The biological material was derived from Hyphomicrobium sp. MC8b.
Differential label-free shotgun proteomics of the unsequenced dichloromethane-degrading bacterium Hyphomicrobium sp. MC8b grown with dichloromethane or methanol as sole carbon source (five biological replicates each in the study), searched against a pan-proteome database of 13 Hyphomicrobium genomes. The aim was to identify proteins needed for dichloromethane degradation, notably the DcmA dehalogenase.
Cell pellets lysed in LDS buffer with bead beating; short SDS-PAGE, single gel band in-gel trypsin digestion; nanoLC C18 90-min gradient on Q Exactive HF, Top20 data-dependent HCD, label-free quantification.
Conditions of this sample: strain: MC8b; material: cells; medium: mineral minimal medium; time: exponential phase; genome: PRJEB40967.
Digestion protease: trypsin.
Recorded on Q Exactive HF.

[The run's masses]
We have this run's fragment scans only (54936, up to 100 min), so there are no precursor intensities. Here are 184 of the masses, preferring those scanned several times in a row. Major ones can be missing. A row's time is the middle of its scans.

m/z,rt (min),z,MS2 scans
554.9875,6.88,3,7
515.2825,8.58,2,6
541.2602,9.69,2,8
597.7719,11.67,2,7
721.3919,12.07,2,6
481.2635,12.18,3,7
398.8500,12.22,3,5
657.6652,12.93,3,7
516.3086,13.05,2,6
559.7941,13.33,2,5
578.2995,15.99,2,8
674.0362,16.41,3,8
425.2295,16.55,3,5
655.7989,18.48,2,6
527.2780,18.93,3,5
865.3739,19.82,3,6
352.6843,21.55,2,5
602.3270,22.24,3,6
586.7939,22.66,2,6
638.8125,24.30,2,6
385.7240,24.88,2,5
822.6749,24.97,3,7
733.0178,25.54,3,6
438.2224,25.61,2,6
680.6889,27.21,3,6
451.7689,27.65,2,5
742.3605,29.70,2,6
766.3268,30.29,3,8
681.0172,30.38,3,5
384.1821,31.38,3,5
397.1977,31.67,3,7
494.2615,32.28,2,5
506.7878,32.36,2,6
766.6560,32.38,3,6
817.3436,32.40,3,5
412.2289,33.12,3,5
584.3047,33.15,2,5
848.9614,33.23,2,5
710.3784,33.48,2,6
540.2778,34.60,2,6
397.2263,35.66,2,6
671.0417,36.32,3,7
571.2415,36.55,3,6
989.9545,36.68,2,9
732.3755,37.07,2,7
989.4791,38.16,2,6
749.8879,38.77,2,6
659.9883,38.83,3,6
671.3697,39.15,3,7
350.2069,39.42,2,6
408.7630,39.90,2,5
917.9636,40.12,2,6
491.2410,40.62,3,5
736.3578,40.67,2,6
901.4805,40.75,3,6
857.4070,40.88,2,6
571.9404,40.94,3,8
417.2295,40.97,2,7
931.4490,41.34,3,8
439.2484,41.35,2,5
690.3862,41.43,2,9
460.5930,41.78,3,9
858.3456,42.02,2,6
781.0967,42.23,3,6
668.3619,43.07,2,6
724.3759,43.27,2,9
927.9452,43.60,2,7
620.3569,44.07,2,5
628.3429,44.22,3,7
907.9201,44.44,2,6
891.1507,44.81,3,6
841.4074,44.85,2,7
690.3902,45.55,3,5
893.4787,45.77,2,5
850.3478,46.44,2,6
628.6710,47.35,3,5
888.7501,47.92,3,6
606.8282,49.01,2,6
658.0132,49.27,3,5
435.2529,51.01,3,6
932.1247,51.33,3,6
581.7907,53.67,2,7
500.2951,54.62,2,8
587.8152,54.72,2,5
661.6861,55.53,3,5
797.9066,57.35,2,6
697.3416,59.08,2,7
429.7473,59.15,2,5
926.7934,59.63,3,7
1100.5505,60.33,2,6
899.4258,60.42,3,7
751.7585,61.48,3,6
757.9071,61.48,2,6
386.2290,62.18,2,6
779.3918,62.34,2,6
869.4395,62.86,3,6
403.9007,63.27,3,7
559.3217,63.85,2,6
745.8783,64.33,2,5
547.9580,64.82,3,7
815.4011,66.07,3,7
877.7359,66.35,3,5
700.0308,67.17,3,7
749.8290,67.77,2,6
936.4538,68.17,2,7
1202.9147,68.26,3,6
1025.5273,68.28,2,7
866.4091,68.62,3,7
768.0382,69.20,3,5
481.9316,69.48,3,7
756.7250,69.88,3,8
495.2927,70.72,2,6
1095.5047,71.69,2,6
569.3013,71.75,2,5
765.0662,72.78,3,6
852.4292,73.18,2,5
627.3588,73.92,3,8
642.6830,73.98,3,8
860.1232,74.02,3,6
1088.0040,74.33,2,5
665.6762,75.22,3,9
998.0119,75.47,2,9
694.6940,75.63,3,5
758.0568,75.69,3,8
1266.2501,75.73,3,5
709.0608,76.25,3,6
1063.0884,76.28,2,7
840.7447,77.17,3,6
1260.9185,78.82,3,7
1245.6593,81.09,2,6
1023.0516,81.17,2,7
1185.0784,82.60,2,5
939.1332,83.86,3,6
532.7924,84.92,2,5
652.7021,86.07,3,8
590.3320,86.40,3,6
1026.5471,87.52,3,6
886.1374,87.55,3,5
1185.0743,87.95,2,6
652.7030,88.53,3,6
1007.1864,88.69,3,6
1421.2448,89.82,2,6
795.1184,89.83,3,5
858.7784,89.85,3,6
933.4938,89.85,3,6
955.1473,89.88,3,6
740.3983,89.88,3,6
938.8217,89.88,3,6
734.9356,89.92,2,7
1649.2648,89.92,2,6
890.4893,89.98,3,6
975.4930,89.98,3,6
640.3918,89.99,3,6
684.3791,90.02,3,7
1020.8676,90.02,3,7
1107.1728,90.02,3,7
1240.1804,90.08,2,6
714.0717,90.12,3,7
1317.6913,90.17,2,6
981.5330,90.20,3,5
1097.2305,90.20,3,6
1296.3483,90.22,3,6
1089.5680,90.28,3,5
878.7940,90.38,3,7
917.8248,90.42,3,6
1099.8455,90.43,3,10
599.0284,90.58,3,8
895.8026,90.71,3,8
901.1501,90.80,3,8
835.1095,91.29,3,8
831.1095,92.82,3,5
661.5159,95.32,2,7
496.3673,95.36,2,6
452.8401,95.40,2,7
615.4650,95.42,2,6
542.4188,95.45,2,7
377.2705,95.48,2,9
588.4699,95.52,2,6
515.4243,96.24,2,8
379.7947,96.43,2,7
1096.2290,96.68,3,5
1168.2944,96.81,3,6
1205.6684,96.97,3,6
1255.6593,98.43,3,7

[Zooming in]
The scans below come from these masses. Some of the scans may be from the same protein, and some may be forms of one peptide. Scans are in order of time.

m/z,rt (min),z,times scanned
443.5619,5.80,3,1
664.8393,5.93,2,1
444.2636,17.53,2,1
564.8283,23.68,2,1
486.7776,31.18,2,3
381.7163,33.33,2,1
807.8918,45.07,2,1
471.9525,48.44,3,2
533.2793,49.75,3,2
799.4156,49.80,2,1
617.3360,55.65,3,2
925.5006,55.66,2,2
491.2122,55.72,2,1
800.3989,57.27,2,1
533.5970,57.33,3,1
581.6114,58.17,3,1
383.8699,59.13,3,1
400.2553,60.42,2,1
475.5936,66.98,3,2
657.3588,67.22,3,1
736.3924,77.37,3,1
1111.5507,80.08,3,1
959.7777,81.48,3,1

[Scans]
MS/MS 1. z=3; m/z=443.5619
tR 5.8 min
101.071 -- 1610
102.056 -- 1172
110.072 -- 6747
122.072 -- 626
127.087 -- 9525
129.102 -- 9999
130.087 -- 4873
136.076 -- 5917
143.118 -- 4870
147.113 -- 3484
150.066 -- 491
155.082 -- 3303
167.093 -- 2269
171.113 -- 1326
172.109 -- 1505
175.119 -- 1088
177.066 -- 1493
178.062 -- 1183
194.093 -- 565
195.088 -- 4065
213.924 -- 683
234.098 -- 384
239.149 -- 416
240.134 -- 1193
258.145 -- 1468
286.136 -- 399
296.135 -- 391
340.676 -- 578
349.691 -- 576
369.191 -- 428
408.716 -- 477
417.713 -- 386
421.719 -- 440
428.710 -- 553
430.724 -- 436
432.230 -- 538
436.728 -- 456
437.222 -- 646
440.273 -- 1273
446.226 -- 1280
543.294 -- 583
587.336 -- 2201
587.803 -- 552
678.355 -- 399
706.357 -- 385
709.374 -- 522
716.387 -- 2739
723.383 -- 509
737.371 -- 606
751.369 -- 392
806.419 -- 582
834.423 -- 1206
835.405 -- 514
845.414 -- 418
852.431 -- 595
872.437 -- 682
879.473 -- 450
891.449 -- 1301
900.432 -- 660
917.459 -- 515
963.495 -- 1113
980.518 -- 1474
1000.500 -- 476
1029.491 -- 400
Proposed peptide: GPGHTVRGEYQK
Probability: 90%
Alternatives: none
Peak labels:
147.113  y1 +K
879.473  y7
980.518  y8 +T
587.803  y10 2+ +GH
155.082  b2 +GP
891.449  b9
446.226  b9 2+
129.102  y1-H2O
130.087  y1-NH3
258.145  y2-NH3
963.495  y8-NH3
194.093  b3-H2O
437.222  b9-H2O 2+
127.087  a2
167.093  internal GH-CO
195.088  internal GH
296.135  internal GHT
101.071  immonium Q
102.056  immonium E
110.072  immonium H
136.076  immonium Y

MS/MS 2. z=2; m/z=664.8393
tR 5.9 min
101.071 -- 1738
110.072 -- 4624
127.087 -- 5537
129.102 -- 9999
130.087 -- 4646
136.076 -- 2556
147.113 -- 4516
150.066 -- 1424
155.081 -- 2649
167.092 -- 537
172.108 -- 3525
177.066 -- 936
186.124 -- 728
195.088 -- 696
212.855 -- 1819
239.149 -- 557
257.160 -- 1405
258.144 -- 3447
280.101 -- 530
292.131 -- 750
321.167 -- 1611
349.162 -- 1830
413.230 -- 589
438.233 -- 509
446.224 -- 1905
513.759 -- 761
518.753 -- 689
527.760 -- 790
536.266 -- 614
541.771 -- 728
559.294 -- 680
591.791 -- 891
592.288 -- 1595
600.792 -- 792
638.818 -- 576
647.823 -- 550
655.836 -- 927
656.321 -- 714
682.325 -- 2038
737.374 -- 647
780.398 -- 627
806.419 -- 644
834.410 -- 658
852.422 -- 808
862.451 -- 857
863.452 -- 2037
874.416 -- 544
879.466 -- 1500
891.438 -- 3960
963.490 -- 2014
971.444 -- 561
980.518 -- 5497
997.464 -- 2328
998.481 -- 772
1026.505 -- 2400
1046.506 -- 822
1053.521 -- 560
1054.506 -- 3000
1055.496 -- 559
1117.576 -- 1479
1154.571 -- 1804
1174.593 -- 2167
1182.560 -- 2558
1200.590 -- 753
Same neutral mass as scan 1, at another charge and at about the same time. The peaks in common include scan 1's b2, b9, b9 2+, y1, y7 and y8.
Proposed peptide: GPGHTVRGEYQK
Probability: 99%
Alternatives: none
Peak labels:
147.113  y1 +K
438.233  y3 +YQ
780.398  y6 +RGE
879.466  y7 +V
980.518  y8 +T
1117.576  y9 +H
559.294  y9 2+
1174.593  y10 +G
155.081  b2 +GP
349.162  b4 +GH
891.438  b9
446.224  b9 2+
1054.506  b10 +Y
527.760  b10 2+
1182.560  b11 +Q
591.791  b11 2+
129.102  y1-H2O
130.087  y1-NH3
257.160  y2-H2O
258.144  y2-NH3
862.451  y7-NH3
963.490  y8-NH3
874.416  b9-NH3
518.753  b10-H2O 2+
127.087  a2
321.167  a4
863.452  a9
1026.505  a10
1154.571  a11
655.836  parent-H2O 2+
656.321  parent-NH3 2+
167.092  internal GH-CO
195.088  internal GH
292.131  internal YQ
101.071  immonium Q
110.072  immonium H
136.076  immonium Y

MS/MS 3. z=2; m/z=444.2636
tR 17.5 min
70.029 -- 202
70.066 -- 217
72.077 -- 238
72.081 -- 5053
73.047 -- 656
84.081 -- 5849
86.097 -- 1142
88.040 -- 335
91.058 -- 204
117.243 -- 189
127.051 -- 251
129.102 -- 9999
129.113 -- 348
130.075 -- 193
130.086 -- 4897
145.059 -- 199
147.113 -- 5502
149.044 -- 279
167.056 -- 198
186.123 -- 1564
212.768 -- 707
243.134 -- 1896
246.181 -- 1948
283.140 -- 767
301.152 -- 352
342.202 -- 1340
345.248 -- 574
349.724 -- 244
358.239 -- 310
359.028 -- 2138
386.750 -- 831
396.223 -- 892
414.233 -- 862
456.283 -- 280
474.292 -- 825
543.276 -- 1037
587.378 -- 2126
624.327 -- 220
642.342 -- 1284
Proposed peptide: DGKLEVVK
Probability: 99%
Alternatives: none
Peak labels:
147.113  y1 +K
246.181  y2 +V
345.248  y3 +V
474.292  y4 +E
587.378  y5 +L
358.239  y6 2+ +K
386.750  y7 2+ +G
301.152  b3 +DGK
414.233  b4 +L
543.276  b5 +E
642.342  b6 +V
129.102  y1-H2O
130.086  y1-NH3
456.283  y4-H2O
349.724  y6-NH3 2+
283.140  b3-H2O
396.223  b4-H2O
624.327  b6-H2O
88.040  a1
145.059  a2
186.123  internal GK
243.134  internal LE
342.202  internal LEV
72.081  immonium V
84.081  immonium K-NH3
86.097  immonium L/I

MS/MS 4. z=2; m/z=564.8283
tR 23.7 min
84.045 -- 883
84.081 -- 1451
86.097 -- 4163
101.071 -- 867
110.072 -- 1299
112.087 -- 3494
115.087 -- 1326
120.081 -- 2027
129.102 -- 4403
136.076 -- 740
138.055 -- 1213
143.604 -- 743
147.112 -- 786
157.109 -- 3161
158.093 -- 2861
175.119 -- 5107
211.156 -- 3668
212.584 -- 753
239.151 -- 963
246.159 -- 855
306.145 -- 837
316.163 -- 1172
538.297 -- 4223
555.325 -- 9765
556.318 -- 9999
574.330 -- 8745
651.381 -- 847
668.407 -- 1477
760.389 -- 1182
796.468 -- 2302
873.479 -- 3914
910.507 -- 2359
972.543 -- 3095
Proposed peptide: RVLADIQTGR
Probability: 99%
Alternatives: none
Peak labels:
175.119  y1 +R
574.330  y5
760.389  y7 +AD
873.479  y8 +L
972.543  y9 +V
555.325  b5
668.407  b6 +I
796.468  b7 +Q
157.109  y1-H2O
158.093  y1-NH3
316.163  y3-NH3
239.151  b2-NH3
538.297  b5-NH3
651.381  b6-NH3
556.318  parent-NH3 2+
84.045  immonium Q-NH3
86.097  immonium L/I
101.071  immonium Q
112.087  immonium R-NH3

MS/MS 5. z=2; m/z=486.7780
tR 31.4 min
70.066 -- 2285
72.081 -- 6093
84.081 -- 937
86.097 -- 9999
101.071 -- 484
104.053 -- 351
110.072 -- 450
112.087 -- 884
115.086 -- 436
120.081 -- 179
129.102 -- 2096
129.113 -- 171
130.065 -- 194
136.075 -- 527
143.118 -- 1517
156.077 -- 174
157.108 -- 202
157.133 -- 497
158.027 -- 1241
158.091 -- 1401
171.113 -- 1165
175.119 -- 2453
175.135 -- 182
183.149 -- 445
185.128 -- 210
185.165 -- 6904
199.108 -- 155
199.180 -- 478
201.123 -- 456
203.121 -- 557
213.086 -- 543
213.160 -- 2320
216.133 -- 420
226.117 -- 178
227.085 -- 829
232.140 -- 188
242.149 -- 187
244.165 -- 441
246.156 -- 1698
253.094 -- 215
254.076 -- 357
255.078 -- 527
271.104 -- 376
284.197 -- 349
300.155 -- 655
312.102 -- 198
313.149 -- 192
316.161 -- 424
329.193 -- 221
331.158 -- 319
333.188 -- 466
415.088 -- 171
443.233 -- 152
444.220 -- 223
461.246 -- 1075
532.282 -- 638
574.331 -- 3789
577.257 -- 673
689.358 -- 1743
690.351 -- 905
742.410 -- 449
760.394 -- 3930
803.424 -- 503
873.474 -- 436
Relative to scan 4, the neutral mass is about 156.10 Da lighter. Shared peaks include scan 4's y1, y5, y7 and y8.
Proposed peptide: VLADIQTGR
Probability: 99%
Alternatives: none
Peak labels:
175.119  y1 +R
232.140  y2 +G
333.188  y3 +T
461.246  y4 +Q
574.331  y5 +I
689.358  y6 +D
760.394  y7 +A
873.474  y8 +L
213.160  b2 +VL
284.197  b3 +A
157.108  y1-H2O
158.091  y1-NH3
316.161  y3-NH3
443.233  y4-H2O
444.220  y4-NH3
185.165  a2
157.133  internal LA-CO
185.128  internal LA
242.149  internal IQ
300.155  internal LAD
72.081  immonium V
86.097  immonium L/I
101.071  immonium Q
112.087  immonium R-NH3
129.113  immonium R

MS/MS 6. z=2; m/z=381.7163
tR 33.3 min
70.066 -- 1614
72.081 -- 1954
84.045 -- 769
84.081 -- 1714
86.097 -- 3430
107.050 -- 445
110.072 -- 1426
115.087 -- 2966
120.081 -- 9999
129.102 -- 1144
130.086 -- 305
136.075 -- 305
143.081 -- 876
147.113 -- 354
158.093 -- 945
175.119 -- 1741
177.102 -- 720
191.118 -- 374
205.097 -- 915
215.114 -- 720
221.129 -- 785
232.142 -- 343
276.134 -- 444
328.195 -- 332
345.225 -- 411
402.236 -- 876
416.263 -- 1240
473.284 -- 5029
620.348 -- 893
Proposed peptide: AAFGAIGR
Probability: 99%
Alternatives: none
Peak labels:
175.119  y1 +R
232.142  y2 +G
345.225  y3 +I
416.263  y4 +A
473.284  y5 +G
620.348  y6 +F
143.081  b2 +AA
158.093  y1-NH3
215.114  y2-NH3
328.195  y3-NH3
115.087  a2
177.102  internal FG-CO
205.097  internal FG
276.134  internal AFG
86.097  immonium L/I
120.081  immonium F

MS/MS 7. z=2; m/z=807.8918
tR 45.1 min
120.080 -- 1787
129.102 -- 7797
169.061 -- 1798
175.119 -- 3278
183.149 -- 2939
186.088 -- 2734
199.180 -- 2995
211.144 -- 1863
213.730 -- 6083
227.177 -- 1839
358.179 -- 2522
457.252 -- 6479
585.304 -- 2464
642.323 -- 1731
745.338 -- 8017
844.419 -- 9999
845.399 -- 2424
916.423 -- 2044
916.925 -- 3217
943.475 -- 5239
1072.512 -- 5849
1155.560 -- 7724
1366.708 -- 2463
Proposed peptide: GQPLM[+15.9949]EVVC[+57.0215]GAPNAR
Probability: 99%
Alternatives: none
Peak labels:
175.119  y1 +R
457.252  y4 +PNA
585.304  y6 +GA
745.338  y7 +C[+57.0215]
844.419  y8 +V
943.475  y9 +V
1072.512  y10 +E
186.088  b2 +GQ
1155.560  y11-CH4SO
169.061  b2-NH3
183.149  internal PL-CO
211.144  internal PL
358.179  internal PLM[+15.9949]

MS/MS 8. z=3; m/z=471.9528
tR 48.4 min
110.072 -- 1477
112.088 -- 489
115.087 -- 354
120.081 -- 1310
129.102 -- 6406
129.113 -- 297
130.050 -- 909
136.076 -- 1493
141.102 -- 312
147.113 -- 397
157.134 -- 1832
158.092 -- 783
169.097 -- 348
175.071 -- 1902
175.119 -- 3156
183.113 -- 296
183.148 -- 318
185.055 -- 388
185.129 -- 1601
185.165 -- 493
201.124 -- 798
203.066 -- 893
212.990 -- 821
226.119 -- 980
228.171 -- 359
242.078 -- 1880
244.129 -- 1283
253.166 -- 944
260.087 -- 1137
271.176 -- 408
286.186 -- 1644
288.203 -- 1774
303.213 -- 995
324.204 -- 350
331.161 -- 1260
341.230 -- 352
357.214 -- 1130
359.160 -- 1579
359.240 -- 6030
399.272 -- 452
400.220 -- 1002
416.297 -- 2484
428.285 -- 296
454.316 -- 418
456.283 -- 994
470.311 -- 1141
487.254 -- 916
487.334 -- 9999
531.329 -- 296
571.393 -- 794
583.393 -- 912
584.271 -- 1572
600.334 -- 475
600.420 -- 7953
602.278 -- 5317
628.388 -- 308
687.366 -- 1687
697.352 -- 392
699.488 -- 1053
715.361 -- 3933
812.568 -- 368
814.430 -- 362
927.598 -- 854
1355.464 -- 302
Proposed peptide: DSGVKDIVIALRK
Probability: 99%
Alternatives: none
Peak labels:
147.113  y1 +K
303.213  y2 +R
416.297  y3 +L
487.334  y4 +A
600.420  y5 +I
699.488  y6 +V
812.568  y7 +I
927.598  y8 +D
203.066  b2 +DS
260.087  b3 +G
359.160  b4 +V
487.254  b5 +K
244.129  b5 2+
602.278  b6 +D
715.361  b7 +I
814.430  b8 +V
129.102  y1-H2O
286.186  y2-NH3
399.272  y3-NH3
470.311  y4-NH3
583.393  y5-NH3
185.055  b2-H2O
242.078  b3-H2O
584.271  b6-H2O
697.352  b7-H2O
175.071  a2
331.161  a4
687.366  a7
157.134  internal IA-CO
185.129  internal IA
228.171  internal VK
341.230  internal ALR
357.214  internal KDI
400.220  internal GVKD
454.316  internal IALR
456.283  internal VKDI
112.088  immonium R-NH3
129.113  immonium R

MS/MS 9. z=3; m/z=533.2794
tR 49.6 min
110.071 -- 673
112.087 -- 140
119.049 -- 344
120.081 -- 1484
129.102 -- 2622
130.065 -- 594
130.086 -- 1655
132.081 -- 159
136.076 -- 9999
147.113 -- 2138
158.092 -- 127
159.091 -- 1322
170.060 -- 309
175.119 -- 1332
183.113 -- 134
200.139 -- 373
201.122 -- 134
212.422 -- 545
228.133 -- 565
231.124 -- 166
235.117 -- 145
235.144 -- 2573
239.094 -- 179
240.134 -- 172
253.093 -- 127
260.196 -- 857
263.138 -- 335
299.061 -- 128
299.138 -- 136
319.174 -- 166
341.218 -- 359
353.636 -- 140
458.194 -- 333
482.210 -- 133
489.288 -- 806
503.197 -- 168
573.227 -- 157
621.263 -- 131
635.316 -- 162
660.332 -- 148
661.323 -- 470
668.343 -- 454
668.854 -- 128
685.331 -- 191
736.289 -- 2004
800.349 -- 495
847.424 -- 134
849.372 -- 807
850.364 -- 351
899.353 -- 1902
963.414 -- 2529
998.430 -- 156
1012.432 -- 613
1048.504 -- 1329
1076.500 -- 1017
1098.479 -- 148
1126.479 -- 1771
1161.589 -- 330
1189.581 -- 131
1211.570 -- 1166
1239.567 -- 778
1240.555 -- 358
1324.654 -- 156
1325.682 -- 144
Proposed peptide: VYYDRDADINLIK
Probability: 90%
Alternatives: none
Peak labels:
147.113  y1 +K
260.196  y2 +I
668.343  y11 2+
263.138  b2 +VY
998.430  b8
129.102  y1-H2O
130.086  y1-NH3
235.144  a2
341.218  internal INL
112.087  immonium R-NH3
136.076  immonium Y

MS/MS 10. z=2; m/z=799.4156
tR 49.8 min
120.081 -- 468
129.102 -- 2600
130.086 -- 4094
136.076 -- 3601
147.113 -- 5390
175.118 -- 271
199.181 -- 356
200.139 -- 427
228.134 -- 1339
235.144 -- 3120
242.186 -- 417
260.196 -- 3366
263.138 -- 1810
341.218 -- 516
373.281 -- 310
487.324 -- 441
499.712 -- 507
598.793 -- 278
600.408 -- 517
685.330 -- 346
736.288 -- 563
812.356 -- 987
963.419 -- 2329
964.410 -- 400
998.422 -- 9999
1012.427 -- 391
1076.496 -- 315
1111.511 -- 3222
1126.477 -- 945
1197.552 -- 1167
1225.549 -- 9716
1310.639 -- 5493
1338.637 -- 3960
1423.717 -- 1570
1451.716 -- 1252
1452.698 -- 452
The same neutral mass as scan 9, in a different charge state and at about the same time. Recurring here: scan 9's b2, b8, y1 and y2.
Proposed peptide: VYYDRDADINLIK
Probability: 99%
Alternatives: none
Peak labels:
147.113  y1 +K
260.196  y2 +I
373.281  y3 +L
487.324  y4 +N
600.408  y5 +I
263.138  b2 +VY
812.356  b6
998.422  b8 +AD
499.712  b8 2+
1111.511  b9 +I
1225.549  b10 +N
1338.637  b11 +L
1451.716  b12 +I
129.102  y1-H2O
130.086  y1-NH3
242.186  y2-H2O
235.144  a2
1197.552  a10
1310.639  a11
1423.717  a12
200.139  internal IN-CO
228.134  internal IN
341.218  internal INL
136.076  immonium Y

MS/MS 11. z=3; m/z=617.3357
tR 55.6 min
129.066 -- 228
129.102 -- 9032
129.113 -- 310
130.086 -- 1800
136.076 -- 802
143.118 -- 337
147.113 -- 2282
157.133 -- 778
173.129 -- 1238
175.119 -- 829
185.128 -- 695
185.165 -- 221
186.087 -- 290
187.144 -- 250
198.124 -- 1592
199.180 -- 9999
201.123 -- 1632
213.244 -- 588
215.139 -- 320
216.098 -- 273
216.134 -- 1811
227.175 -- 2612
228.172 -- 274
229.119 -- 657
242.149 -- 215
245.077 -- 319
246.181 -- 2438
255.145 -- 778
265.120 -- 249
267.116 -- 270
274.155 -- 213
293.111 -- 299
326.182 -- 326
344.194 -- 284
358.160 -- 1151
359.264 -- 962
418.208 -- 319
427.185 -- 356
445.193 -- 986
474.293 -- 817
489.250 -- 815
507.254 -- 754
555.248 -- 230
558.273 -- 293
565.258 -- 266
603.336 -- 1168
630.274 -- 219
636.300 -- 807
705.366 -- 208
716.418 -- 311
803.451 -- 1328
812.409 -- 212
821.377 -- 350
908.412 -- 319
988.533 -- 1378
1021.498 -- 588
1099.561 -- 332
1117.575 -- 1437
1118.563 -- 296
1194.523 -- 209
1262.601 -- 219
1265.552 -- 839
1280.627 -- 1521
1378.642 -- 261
Proposed peptide: LLAGSKYEGQSLEDIVK
Probability: 99%
Alternatives: none
Peak labels:
147.113  y1 +K
246.181  y2 +V
359.264  y3 +I
474.293  y4 +D
603.336  y5 +E
716.418  y6 +L
803.451  y7 +S
988.533  y9 +GQ
1117.575  y10 +E
1280.627  y11 +Y
812.409  y15 2+
227.175  b2 +LL
129.102  y1-H2O
130.086  y1-NH3
228.172  y2-H2O
1099.561  y10-H2O
199.180  a2
129.066  internal AG
157.133  internal LA-CO
173.129  internal SL-CO
185.128  internal LA
186.087  internal GQ
198.124  internal SK-H2O
201.123  internal SL
216.098  internal QS
216.134  internal SK
229.119  internal DI
242.149  internal LAG
245.077  internal ED
265.120  internal YE-CO
293.111  internal YE
344.194  internal AGSK
358.160  internal LED
445.193  internal SLED
136.076  immonium Y

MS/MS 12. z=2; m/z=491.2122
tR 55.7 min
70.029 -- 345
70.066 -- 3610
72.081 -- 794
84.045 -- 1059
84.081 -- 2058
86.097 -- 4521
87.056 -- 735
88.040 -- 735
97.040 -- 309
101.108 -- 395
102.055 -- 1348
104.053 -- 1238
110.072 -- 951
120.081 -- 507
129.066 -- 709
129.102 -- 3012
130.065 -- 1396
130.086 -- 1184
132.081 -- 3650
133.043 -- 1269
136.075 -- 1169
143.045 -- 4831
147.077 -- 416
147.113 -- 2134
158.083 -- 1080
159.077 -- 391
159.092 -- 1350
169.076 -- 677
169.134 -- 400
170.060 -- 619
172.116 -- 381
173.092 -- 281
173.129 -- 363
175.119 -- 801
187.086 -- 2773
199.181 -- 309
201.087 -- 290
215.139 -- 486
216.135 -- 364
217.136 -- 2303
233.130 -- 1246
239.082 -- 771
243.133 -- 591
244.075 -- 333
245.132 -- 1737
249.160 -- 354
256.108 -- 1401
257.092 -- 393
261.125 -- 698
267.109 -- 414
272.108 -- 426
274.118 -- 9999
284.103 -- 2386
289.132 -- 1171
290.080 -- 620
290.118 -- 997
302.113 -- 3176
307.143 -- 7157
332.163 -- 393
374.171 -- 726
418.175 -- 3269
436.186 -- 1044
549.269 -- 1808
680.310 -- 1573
Proposed peptide: DWMLEC[+57.0215]K
Probability: 99%
Alternatives: none
Peak labels:
147.113  y1 +K
307.143  y2 +C[+57.0215]
436.186  y3 +E
549.269  y4 +L
680.310  y5 +M
302.113  b2 +DW
129.102  y1-H2O
130.086  y1-NH3
289.132  y2-H2O
290.118  y2-NH3
418.175  y3-H2O
284.103  b2-H2O
88.040  a1
274.118  a2
215.139  internal LE-CO
217.136  internal ML-CO
243.133  internal LE
245.132  internal ML
290.080  internal EC[+57.0215]
374.171  internal MLE
84.045  immonium E-H2O
84.081  immonium K-NH3
86.097  immonium L/I
101.108  immonium K
102.055  immonium E
104.053  immonium M
133.043  immonium C(cam)
159.092  immonium W

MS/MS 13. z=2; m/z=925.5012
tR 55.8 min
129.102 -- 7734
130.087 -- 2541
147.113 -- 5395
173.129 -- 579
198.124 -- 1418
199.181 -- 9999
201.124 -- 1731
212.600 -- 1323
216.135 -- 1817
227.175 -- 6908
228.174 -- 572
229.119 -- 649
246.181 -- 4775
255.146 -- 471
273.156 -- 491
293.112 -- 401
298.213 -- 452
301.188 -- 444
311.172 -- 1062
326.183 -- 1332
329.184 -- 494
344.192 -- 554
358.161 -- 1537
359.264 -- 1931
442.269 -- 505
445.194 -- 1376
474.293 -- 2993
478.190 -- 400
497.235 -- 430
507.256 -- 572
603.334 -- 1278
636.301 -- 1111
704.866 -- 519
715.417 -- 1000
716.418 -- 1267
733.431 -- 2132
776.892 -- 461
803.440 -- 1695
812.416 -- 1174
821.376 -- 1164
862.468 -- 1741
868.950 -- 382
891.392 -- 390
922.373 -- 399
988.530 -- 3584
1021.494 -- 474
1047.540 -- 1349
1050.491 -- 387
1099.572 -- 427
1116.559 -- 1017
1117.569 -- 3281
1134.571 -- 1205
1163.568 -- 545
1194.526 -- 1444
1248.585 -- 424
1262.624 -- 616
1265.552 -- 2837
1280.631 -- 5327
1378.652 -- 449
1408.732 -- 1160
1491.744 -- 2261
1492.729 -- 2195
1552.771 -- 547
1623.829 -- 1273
Same neutral mass as scan 11, in a different charge state and at about the same time. The peaks in common include that scan's y4, y5, y6, y7, y9, y10, y11 and y15 2+.
Proposed peptide: LLAGSKYEGQSLEDIVK
Probability: 99%
Alternatives: none
Peak labels:
147.113  y1 +K
246.181  y2 +V
359.264  y3 +I
474.293  y4 +D
603.334  y5 +E
716.418  y6 +L
803.440  y7 +S
988.530  y9 +GQ
1117.569  y10 +E
1280.631  y11 +Y
1408.732  y12 +K
704.866  y12 2+
1552.771  y14 +GS
776.892  y14 2+
1623.829  y15 +A
812.416  y15 2+
868.950  y16 2+ +L
227.175  b2 +LL
298.213  b3 +A
442.269  b5 +GS
733.431  b7 +KY
862.468  b8 +E
1047.540  b10 +GQ
1134.571  b11 +S
1491.744  b14 +LED
129.102  y1-H2O
130.087  y1-NH3
1099.572  y10-H2O
1262.624  y11-H2O
715.417  b7-H2O
1116.559  b11-H2O
199.181  a2
173.129  internal SL-CO
198.124  internal SK-H2O
201.124  internal SL
216.135  internal SK
229.119  internal DI
255.146  internal GSK-H2O
273.156  internal GSK
293.112  internal YE
311.172  internal QSL-H2O
329.184  internal QSL
344.192  internal AGSK
358.161  internal LED
445.194  internal SLED
478.190  internal YEGQ

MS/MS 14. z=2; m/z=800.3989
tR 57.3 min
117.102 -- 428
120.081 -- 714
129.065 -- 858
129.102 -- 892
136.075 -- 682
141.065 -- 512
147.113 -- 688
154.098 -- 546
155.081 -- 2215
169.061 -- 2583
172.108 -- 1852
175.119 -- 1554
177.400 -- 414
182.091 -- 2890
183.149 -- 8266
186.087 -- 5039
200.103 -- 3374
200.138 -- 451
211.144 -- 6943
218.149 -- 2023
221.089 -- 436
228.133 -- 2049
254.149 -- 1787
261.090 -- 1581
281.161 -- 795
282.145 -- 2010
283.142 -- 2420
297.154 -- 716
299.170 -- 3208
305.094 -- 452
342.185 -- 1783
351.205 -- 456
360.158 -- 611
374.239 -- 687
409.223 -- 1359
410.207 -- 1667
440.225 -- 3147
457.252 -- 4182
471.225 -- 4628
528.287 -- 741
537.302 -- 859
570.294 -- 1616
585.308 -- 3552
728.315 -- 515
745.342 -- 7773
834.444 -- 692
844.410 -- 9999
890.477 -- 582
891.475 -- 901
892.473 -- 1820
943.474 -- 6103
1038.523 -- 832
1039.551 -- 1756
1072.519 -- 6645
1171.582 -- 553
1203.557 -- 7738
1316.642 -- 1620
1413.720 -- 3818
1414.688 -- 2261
Proposed peptide: GQPLMEVVC[+57.0215]GAPNAR picked at isotope +1
Probability: 99%
Alternatives: none
Peak labels:
175.119  y1 +R
457.252  y4 +PNA
528.287  y5 +A
585.308  y6 +G
745.342  y7 +C[+57.0215]
844.410  y8 +V
943.474  y9 +V
1072.519  y10 +E
1203.557  y11 +M
1316.642  y12 +L
186.087  b2 +GQ
283.142  b3 +P
342.185  y3-H2O
440.225  y4-NH3
728.315  y7-NH3
169.061  b2-NH3
129.065  internal GA
183.149  internal PL-CO
211.144  internal PL
261.090  internal ME
360.158  internal MEV
471.225  internal PLME
570.294  internal PLMEV

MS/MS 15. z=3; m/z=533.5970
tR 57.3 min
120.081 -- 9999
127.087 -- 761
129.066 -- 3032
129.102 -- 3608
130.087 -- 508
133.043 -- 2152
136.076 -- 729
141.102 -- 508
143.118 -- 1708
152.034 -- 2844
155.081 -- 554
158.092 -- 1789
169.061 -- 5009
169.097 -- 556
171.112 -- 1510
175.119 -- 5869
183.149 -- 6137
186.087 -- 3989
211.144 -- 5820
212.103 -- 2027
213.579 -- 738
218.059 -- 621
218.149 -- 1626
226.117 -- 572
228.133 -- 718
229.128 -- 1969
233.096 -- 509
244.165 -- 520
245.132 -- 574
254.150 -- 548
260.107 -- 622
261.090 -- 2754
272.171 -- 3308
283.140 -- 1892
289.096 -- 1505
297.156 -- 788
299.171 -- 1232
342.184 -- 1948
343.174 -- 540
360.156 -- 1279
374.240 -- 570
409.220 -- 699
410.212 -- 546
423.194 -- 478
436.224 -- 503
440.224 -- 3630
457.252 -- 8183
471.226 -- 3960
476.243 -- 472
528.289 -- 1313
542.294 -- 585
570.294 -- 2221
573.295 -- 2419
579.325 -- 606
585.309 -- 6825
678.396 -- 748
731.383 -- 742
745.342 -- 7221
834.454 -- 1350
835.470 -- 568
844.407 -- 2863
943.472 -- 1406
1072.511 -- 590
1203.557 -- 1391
Compared with scan 7, the neutral mass is about 16.00 Da lighter. Shared peaks include that scan's b2, y1, y4, y6, y7, y8, y9 and y10.
Proposed peptide: GQPLMEVVC[+57.0215]GAPNAR
Probability: 99%
Alternatives: none
Peak labels:
175.119  y1 +R
457.252  y4 +PNA
229.128  y4 2+
528.289  y5 +A
585.309  y6 +G
745.342  y7 +C[+57.0215]
844.407  y8 +V
943.472  y9 +V
1072.511  y10 +E
1203.557  y11 +M
186.087  b2 +GQ
283.140  b3 +P
343.174  y3-NH3
440.224  y4-NH3
169.061  b2-NH3
158.092  a2
129.066  internal GA
141.102  internal AP-CO
169.097  internal AP
183.149  internal PL-CO
211.144  internal PL
212.103  internal PN
218.059  internal C[+57.0215]G
226.117  internal QP
233.096  internal ME-CO
245.132  internal LM
260.107  internal VC[+57.0215]
261.090  internal ME
289.096  internal C[+57.0215]GA
342.184  internal PLM
360.156  internal MEV
471.226  internal PLME
570.294  internal PLMEV
133.043  immonium C(cam)

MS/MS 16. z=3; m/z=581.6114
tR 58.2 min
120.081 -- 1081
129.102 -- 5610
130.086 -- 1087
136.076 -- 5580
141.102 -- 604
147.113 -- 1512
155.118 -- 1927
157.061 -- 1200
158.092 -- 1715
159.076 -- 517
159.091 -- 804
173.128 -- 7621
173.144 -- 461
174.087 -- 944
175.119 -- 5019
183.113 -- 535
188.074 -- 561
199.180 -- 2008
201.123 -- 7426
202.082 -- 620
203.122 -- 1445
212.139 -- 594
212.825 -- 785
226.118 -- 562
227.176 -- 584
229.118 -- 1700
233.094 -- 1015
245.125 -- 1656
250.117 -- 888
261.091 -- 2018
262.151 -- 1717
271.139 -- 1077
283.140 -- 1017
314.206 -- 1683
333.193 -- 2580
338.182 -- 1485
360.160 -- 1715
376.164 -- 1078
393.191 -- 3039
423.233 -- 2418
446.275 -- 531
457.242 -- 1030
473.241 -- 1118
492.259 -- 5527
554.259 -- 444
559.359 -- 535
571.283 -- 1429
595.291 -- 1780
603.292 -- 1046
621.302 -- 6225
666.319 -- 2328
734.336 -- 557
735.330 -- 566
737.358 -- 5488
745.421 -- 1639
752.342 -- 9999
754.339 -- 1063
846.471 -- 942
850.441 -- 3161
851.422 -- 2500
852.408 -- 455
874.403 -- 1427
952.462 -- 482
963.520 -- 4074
Proposed peptide: GDKGVNYGTVMEVMSR
Probability: 99%
Alternatives: none
Peak labels:
175.119  y1 +R
262.151  y2 +S
393.191  y3 +M
492.259  y4 +V
621.302  y5 +E
752.342  y6 +M
952.462  y8 +TV
457.242  b5
571.283  b6 +N
158.092  y1-NH3
245.125  y2-NH3
376.164  y3-NH3
603.292  y5-H2O
283.140  b3-H2O
554.259  b6-NH3
874.403  b9-H2O
271.139  internal GVN
360.160  internal VME
136.076  immonium Y

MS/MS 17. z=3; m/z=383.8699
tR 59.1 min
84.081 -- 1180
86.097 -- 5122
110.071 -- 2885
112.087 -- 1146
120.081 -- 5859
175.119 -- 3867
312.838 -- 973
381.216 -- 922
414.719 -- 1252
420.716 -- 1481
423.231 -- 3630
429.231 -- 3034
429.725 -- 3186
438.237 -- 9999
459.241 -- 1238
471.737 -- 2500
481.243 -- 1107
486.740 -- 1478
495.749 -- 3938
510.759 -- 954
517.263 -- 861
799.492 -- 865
Proposed peptide: unidentified

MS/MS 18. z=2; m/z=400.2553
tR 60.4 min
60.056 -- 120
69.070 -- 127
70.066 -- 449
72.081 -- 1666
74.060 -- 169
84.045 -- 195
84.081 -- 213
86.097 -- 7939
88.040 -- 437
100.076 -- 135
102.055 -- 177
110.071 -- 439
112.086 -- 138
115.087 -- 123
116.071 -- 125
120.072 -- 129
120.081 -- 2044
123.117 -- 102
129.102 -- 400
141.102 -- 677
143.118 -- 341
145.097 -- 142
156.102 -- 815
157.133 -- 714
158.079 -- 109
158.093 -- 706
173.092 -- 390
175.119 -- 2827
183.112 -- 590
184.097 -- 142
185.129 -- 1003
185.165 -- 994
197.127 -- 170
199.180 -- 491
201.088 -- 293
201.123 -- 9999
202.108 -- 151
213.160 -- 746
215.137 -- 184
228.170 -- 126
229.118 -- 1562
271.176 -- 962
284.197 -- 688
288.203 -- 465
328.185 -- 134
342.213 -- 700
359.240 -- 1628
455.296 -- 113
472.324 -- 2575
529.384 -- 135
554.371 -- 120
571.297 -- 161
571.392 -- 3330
Proposed peptide: DIVIALR
Probability: 95%
Alternatives: none
Peak labels:
175.119  y1 +R
288.203  y2 +L
359.240  y3 +A
472.324  y4 +I
571.392  y5 +V
229.118  b2 +DI
328.185  b3 +V
158.093  y1-NH3
271.176  y2-NH3
342.213  y3-NH3
455.296  y4-NH3
554.371  y5-NH3
88.040  a1
201.123  a2
157.133  internal IA-CO
185.129  internal IA
185.165  internal IV-CO
213.160  internal IV
284.197  internal VIA
72.081  immonium V
86.097  immonium L/I
112.086  immonium R-NH3

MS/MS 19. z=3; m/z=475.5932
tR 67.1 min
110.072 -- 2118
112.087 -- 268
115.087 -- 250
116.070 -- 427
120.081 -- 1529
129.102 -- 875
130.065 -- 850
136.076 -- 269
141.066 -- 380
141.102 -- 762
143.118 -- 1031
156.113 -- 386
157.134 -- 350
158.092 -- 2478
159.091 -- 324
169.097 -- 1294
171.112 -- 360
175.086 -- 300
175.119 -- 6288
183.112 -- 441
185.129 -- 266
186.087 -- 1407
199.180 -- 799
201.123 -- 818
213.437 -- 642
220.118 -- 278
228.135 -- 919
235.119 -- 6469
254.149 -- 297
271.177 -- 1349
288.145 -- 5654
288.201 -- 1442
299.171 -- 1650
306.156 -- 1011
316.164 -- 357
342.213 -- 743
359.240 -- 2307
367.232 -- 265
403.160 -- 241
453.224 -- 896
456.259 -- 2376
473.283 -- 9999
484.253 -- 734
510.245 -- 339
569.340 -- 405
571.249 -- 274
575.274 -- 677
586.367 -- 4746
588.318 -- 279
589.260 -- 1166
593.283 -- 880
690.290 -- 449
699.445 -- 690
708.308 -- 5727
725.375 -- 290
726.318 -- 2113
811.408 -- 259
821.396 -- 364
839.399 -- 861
Proposed peptide: HPAFGTDLLNAIR
Probability: 99%
Alternatives: none
Peak labels:
175.119  y1 +R
288.201  y2 +I
359.240  y3 +A
473.283  y4 +N
586.367  y5 +L
699.445  y6 +L
235.119  b2 +HP
306.156  b3 +A
453.224  b4 +F
510.245  b5 +G
726.318  b7 +TD
839.399  b8 +L
158.092  y1-NH3
271.177  y2-NH3
342.213  y3-NH3
456.259  y4-NH3
569.340  y5-NH3
288.145  b3-H2O
593.283  b6-H2O
708.308  b7-H2O
821.396  b8-H2O
811.408  a8
141.102  internal PA-CO
157.134  internal AI-CO
169.097  internal PA
185.129  internal AI
186.087  internal NA
228.135  internal LN
299.171  internal LNA
316.164  internal PAF
589.260  internal PAFGTD
110.072  immonium H
112.087  immonium R-NH3
120.081  immonium F

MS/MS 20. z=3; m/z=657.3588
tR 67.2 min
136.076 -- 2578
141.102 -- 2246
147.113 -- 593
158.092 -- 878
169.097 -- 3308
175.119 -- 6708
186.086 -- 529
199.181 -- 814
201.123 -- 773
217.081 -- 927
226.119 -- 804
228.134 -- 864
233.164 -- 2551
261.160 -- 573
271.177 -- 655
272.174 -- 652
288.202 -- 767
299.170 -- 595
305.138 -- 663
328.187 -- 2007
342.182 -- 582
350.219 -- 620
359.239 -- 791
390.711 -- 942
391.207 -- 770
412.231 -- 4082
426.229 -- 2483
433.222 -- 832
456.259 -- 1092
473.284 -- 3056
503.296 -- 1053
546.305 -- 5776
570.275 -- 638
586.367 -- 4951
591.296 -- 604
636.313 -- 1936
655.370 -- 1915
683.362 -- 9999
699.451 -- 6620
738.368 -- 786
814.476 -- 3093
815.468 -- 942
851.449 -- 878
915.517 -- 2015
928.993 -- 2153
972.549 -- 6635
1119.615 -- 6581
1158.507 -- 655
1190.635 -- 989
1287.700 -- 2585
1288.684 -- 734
Proposed peptide: none found

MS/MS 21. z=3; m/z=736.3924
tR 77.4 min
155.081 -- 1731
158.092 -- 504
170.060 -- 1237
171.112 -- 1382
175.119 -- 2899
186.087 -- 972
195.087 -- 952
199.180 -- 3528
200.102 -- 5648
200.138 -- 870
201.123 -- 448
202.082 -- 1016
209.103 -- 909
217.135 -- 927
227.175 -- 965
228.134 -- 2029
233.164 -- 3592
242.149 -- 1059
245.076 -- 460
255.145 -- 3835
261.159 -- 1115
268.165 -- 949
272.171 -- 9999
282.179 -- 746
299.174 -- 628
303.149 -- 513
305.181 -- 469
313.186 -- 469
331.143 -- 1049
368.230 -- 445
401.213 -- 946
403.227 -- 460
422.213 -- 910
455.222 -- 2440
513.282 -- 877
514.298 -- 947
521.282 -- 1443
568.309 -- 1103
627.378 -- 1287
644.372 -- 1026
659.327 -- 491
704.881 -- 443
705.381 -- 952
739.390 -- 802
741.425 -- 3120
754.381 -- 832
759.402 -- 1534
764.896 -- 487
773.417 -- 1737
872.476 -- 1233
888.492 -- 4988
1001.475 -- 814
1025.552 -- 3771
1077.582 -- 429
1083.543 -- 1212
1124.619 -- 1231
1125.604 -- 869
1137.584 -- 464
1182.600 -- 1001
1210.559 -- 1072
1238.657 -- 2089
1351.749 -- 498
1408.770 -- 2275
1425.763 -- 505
Proposed peptide: GAALMFAHGLNVHFNLIEPR
Probability: 99%
Alternatives: none
Peak labels:
175.119  y1 +R
272.171  y2 +P
401.213  y3 +E
514.298  y4 +I
627.378  y5 +L
741.425  y6 +N
888.492  y7 +F
1025.552  y8 +H
513.282  y8 2+
1124.619  y9 +V
1238.657  y10 +N
1351.749  y11 +L
1408.770  y12 +G
704.881  y12 2+
773.417  y13 2+ +H
200.102  b3 +GAA
313.186  b4 +L
1083.543  b11
1182.600  b12 +V
158.092  y1-NH3
255.145  y2-NH3
764.896  y13-NH3 2+
171.112  internal GL
195.087  internal HG
199.180  internal LI-CO
200.138  internal LN-CO
209.103  internal AH
227.175  internal LI
228.134  internal LN
422.213  internal HGLN

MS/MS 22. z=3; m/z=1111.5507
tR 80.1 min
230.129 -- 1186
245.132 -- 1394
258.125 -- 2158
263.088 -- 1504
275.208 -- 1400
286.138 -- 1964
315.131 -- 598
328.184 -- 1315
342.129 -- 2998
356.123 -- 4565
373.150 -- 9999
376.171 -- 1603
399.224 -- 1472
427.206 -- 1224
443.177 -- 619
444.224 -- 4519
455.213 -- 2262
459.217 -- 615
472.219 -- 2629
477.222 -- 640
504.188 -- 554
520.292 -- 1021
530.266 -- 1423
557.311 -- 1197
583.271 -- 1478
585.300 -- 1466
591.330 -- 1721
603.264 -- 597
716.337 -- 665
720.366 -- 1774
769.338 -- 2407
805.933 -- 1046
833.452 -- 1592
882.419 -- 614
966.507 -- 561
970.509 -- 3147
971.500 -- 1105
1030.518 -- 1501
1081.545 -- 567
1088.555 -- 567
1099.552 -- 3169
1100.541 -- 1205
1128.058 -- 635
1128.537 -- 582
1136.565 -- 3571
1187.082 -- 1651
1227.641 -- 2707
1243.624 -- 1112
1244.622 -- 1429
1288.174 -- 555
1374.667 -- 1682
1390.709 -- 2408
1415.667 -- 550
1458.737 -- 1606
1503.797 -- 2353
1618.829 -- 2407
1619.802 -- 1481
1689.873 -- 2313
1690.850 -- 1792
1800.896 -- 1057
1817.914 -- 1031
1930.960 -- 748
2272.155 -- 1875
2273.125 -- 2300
Proposed peptide: WADVIMMLTPDELQADIYKEQ[-17.0265]LEPNMKK
Probability: 60%
Alternatives: WADVIMMLTPDELQADIYKEQLEPN[-17.0265]MKK, 10%
Peak labels for the first candidate:
275.208  y2 +KK
520.292  y4 +NM
970.509  y8
1099.552  y9 +E
1227.641  y10 +K
1390.709  y11 +Y
1503.797  y12 +I
1618.829  y13 +D
1689.873  y14 +A
1817.914  y15 +Q
1930.960  y16 +L
1030.518  y17 2+ +E
2272.155  y19 +PD
1136.565  y19 2+
1187.082  y20 2+ +T
1243.624  y21 2+ +L
1374.667  y23 2+ +MM
258.125  b2 +WA
373.150  b3 +D
472.219  b4 +V
585.300  b5 +I
716.337  b6 +M
1081.545  y9-H2O
1800.896  y15-NH3
1128.058  y19-NH3 2+
230.129  a2
444.224  a4
557.311  a5
245.132  internal IM
263.088  internal MM
286.138  internal ADV
315.131  internal QAD
342.129  internal PDE
376.171  internal IMM
399.224  internal ADVI
443.177  internal TPDE
455.213  internal PDEL
477.222  internal MMLT
583.271  internal PDELQ

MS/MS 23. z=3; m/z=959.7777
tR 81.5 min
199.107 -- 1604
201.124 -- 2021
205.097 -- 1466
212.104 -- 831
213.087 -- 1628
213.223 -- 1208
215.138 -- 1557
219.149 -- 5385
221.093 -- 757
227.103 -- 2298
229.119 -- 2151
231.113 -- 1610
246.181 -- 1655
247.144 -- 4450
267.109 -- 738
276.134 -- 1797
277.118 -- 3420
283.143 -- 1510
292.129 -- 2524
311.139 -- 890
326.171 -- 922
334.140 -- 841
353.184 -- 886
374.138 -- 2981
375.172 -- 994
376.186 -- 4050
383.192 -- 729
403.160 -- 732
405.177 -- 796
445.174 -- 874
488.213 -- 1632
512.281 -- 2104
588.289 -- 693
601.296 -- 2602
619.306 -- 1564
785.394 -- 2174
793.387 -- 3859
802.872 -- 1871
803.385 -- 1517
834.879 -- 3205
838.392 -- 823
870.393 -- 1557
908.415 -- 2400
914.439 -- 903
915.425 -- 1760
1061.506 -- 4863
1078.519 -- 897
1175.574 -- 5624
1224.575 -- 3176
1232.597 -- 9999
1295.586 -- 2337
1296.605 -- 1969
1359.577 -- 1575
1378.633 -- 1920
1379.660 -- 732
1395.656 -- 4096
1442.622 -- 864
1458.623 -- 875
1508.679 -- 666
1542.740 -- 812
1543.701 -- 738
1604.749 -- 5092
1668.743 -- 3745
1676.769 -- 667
Proposed peptide: AGFETLVEAGYAPEM[+15.9949]AYFEC[+57.0215]LHEVK
Probability: 99%
Alternatives: none
Peak labels:
246.181  y2 +VK
512.281  y4 +HE
785.394  y6 +C[+57.0215]L
914.439  y7 +E
1061.506  y8 +F
1224.575  y9 +Y
1442.622  y11 +M[+15.9949]A
1668.743  y13 +PE
834.879  y13 2+
870.393  y14 2+ +A
276.134  b3 +AGF
405.177  b4 +E
619.306  b6 +TL
1604.749  y13-CH4SO
802.872  y13-CH4SO 2+
838.392  y14-CH4SO 2+
488.213  b5-H2O
601.296  b6-H2O
292.129  internal AGY
334.140  internal GFE
374.138  internal PEM[+15.9949]
445.174  internal APEM[+15.9949]
Probably mixed in: FVEFYGPGLDSMTLADR/2 at m/z 959.46, with b2 247.144, b3 376.186, y7 793.387, y8 908.415, y10 1078.519, y11 1175.574, y12 1232.597, y13 1395.656

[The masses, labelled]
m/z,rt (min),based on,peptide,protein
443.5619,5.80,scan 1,GPGHTVRGEYQK,ilvC
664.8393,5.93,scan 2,GPGHTVRGEYQK,ilvC
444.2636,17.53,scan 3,DGKLEVVK,Superoxide dismutase (A0A1I7MY84)
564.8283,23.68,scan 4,RVLADIQTGR,ilvC
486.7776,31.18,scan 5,VLADIQTGR,ilvC
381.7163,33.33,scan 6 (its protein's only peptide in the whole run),AAFGAIGR,Glycolate oxidase (A0A1I7NLK4) (rests on one peptide)
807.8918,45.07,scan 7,GQPLM[+15.9949]EVVC[+57.0215]GAPNAR,-
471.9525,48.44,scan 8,DSGVKDIVIALRK,ilvC
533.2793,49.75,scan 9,VYYDRDADINLIK,ilvC
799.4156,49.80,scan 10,VYYDRDADINLIK,ilvC
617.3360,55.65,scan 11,LLAGSKYEGQSLEDIVK,Superoxide dismutase (A0A1I7MY84)
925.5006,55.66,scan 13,LLAGSKYEGQSLEDIVK,Superoxide dismutase (A0A1I7MY84)
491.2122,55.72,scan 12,DWMLEC[+57.0215]K,ilvC
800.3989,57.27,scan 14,GQPLMEVVC[+57.0215]GAPNAR picked at isotope +1,-
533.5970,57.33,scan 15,GQPLMEVVC[+57.0215]GAPNAR,-
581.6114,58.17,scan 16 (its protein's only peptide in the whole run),GDKGVNYGTVMEVMSR,Cell division and transport-associated protein TolR (A0A1I7MZI6) (rests on one peptide)
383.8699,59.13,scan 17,not assigned,-
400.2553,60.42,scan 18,DIVIALR,ilvC
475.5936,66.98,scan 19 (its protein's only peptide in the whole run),HPAFGTDLLNAIR,Trimethylamine monooxygenase (A0A1I7NQC2) (rests on one peptide)
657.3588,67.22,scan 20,not assigned,-
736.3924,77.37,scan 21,GAALMFAHGLNVHFNLIEPR,a variant or close relative of ilvC
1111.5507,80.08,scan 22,WADVIMMLTPDELQADIYKEQ[-17.0265]LEPNMKK (uncertain),"ilvC, if the peptide is right"
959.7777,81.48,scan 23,AGFETLVEAGYAPEM[+15.9949]AYFEC[+57.0215]LHEVK,ilvC

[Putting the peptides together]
- Scans 1, 2, 4, 5, 8, 9, 10, 12, 18, 21 and 23: 9 peptides of Ketol-acid reductoisomerase (NADP(+)) (ilvC, A0A1I7N3V1, Hyphomicrobium facile) or of its close relatives. Scan 22 may belong here too.
- Scans 3, 11 and 13: 2 peptides of Superoxide dismutase (SAMN04488557_0734, A0A1I7MY84, Hyphomicrobium facile). These scans cover residues 42-58 and 134-141 of its 196 residues.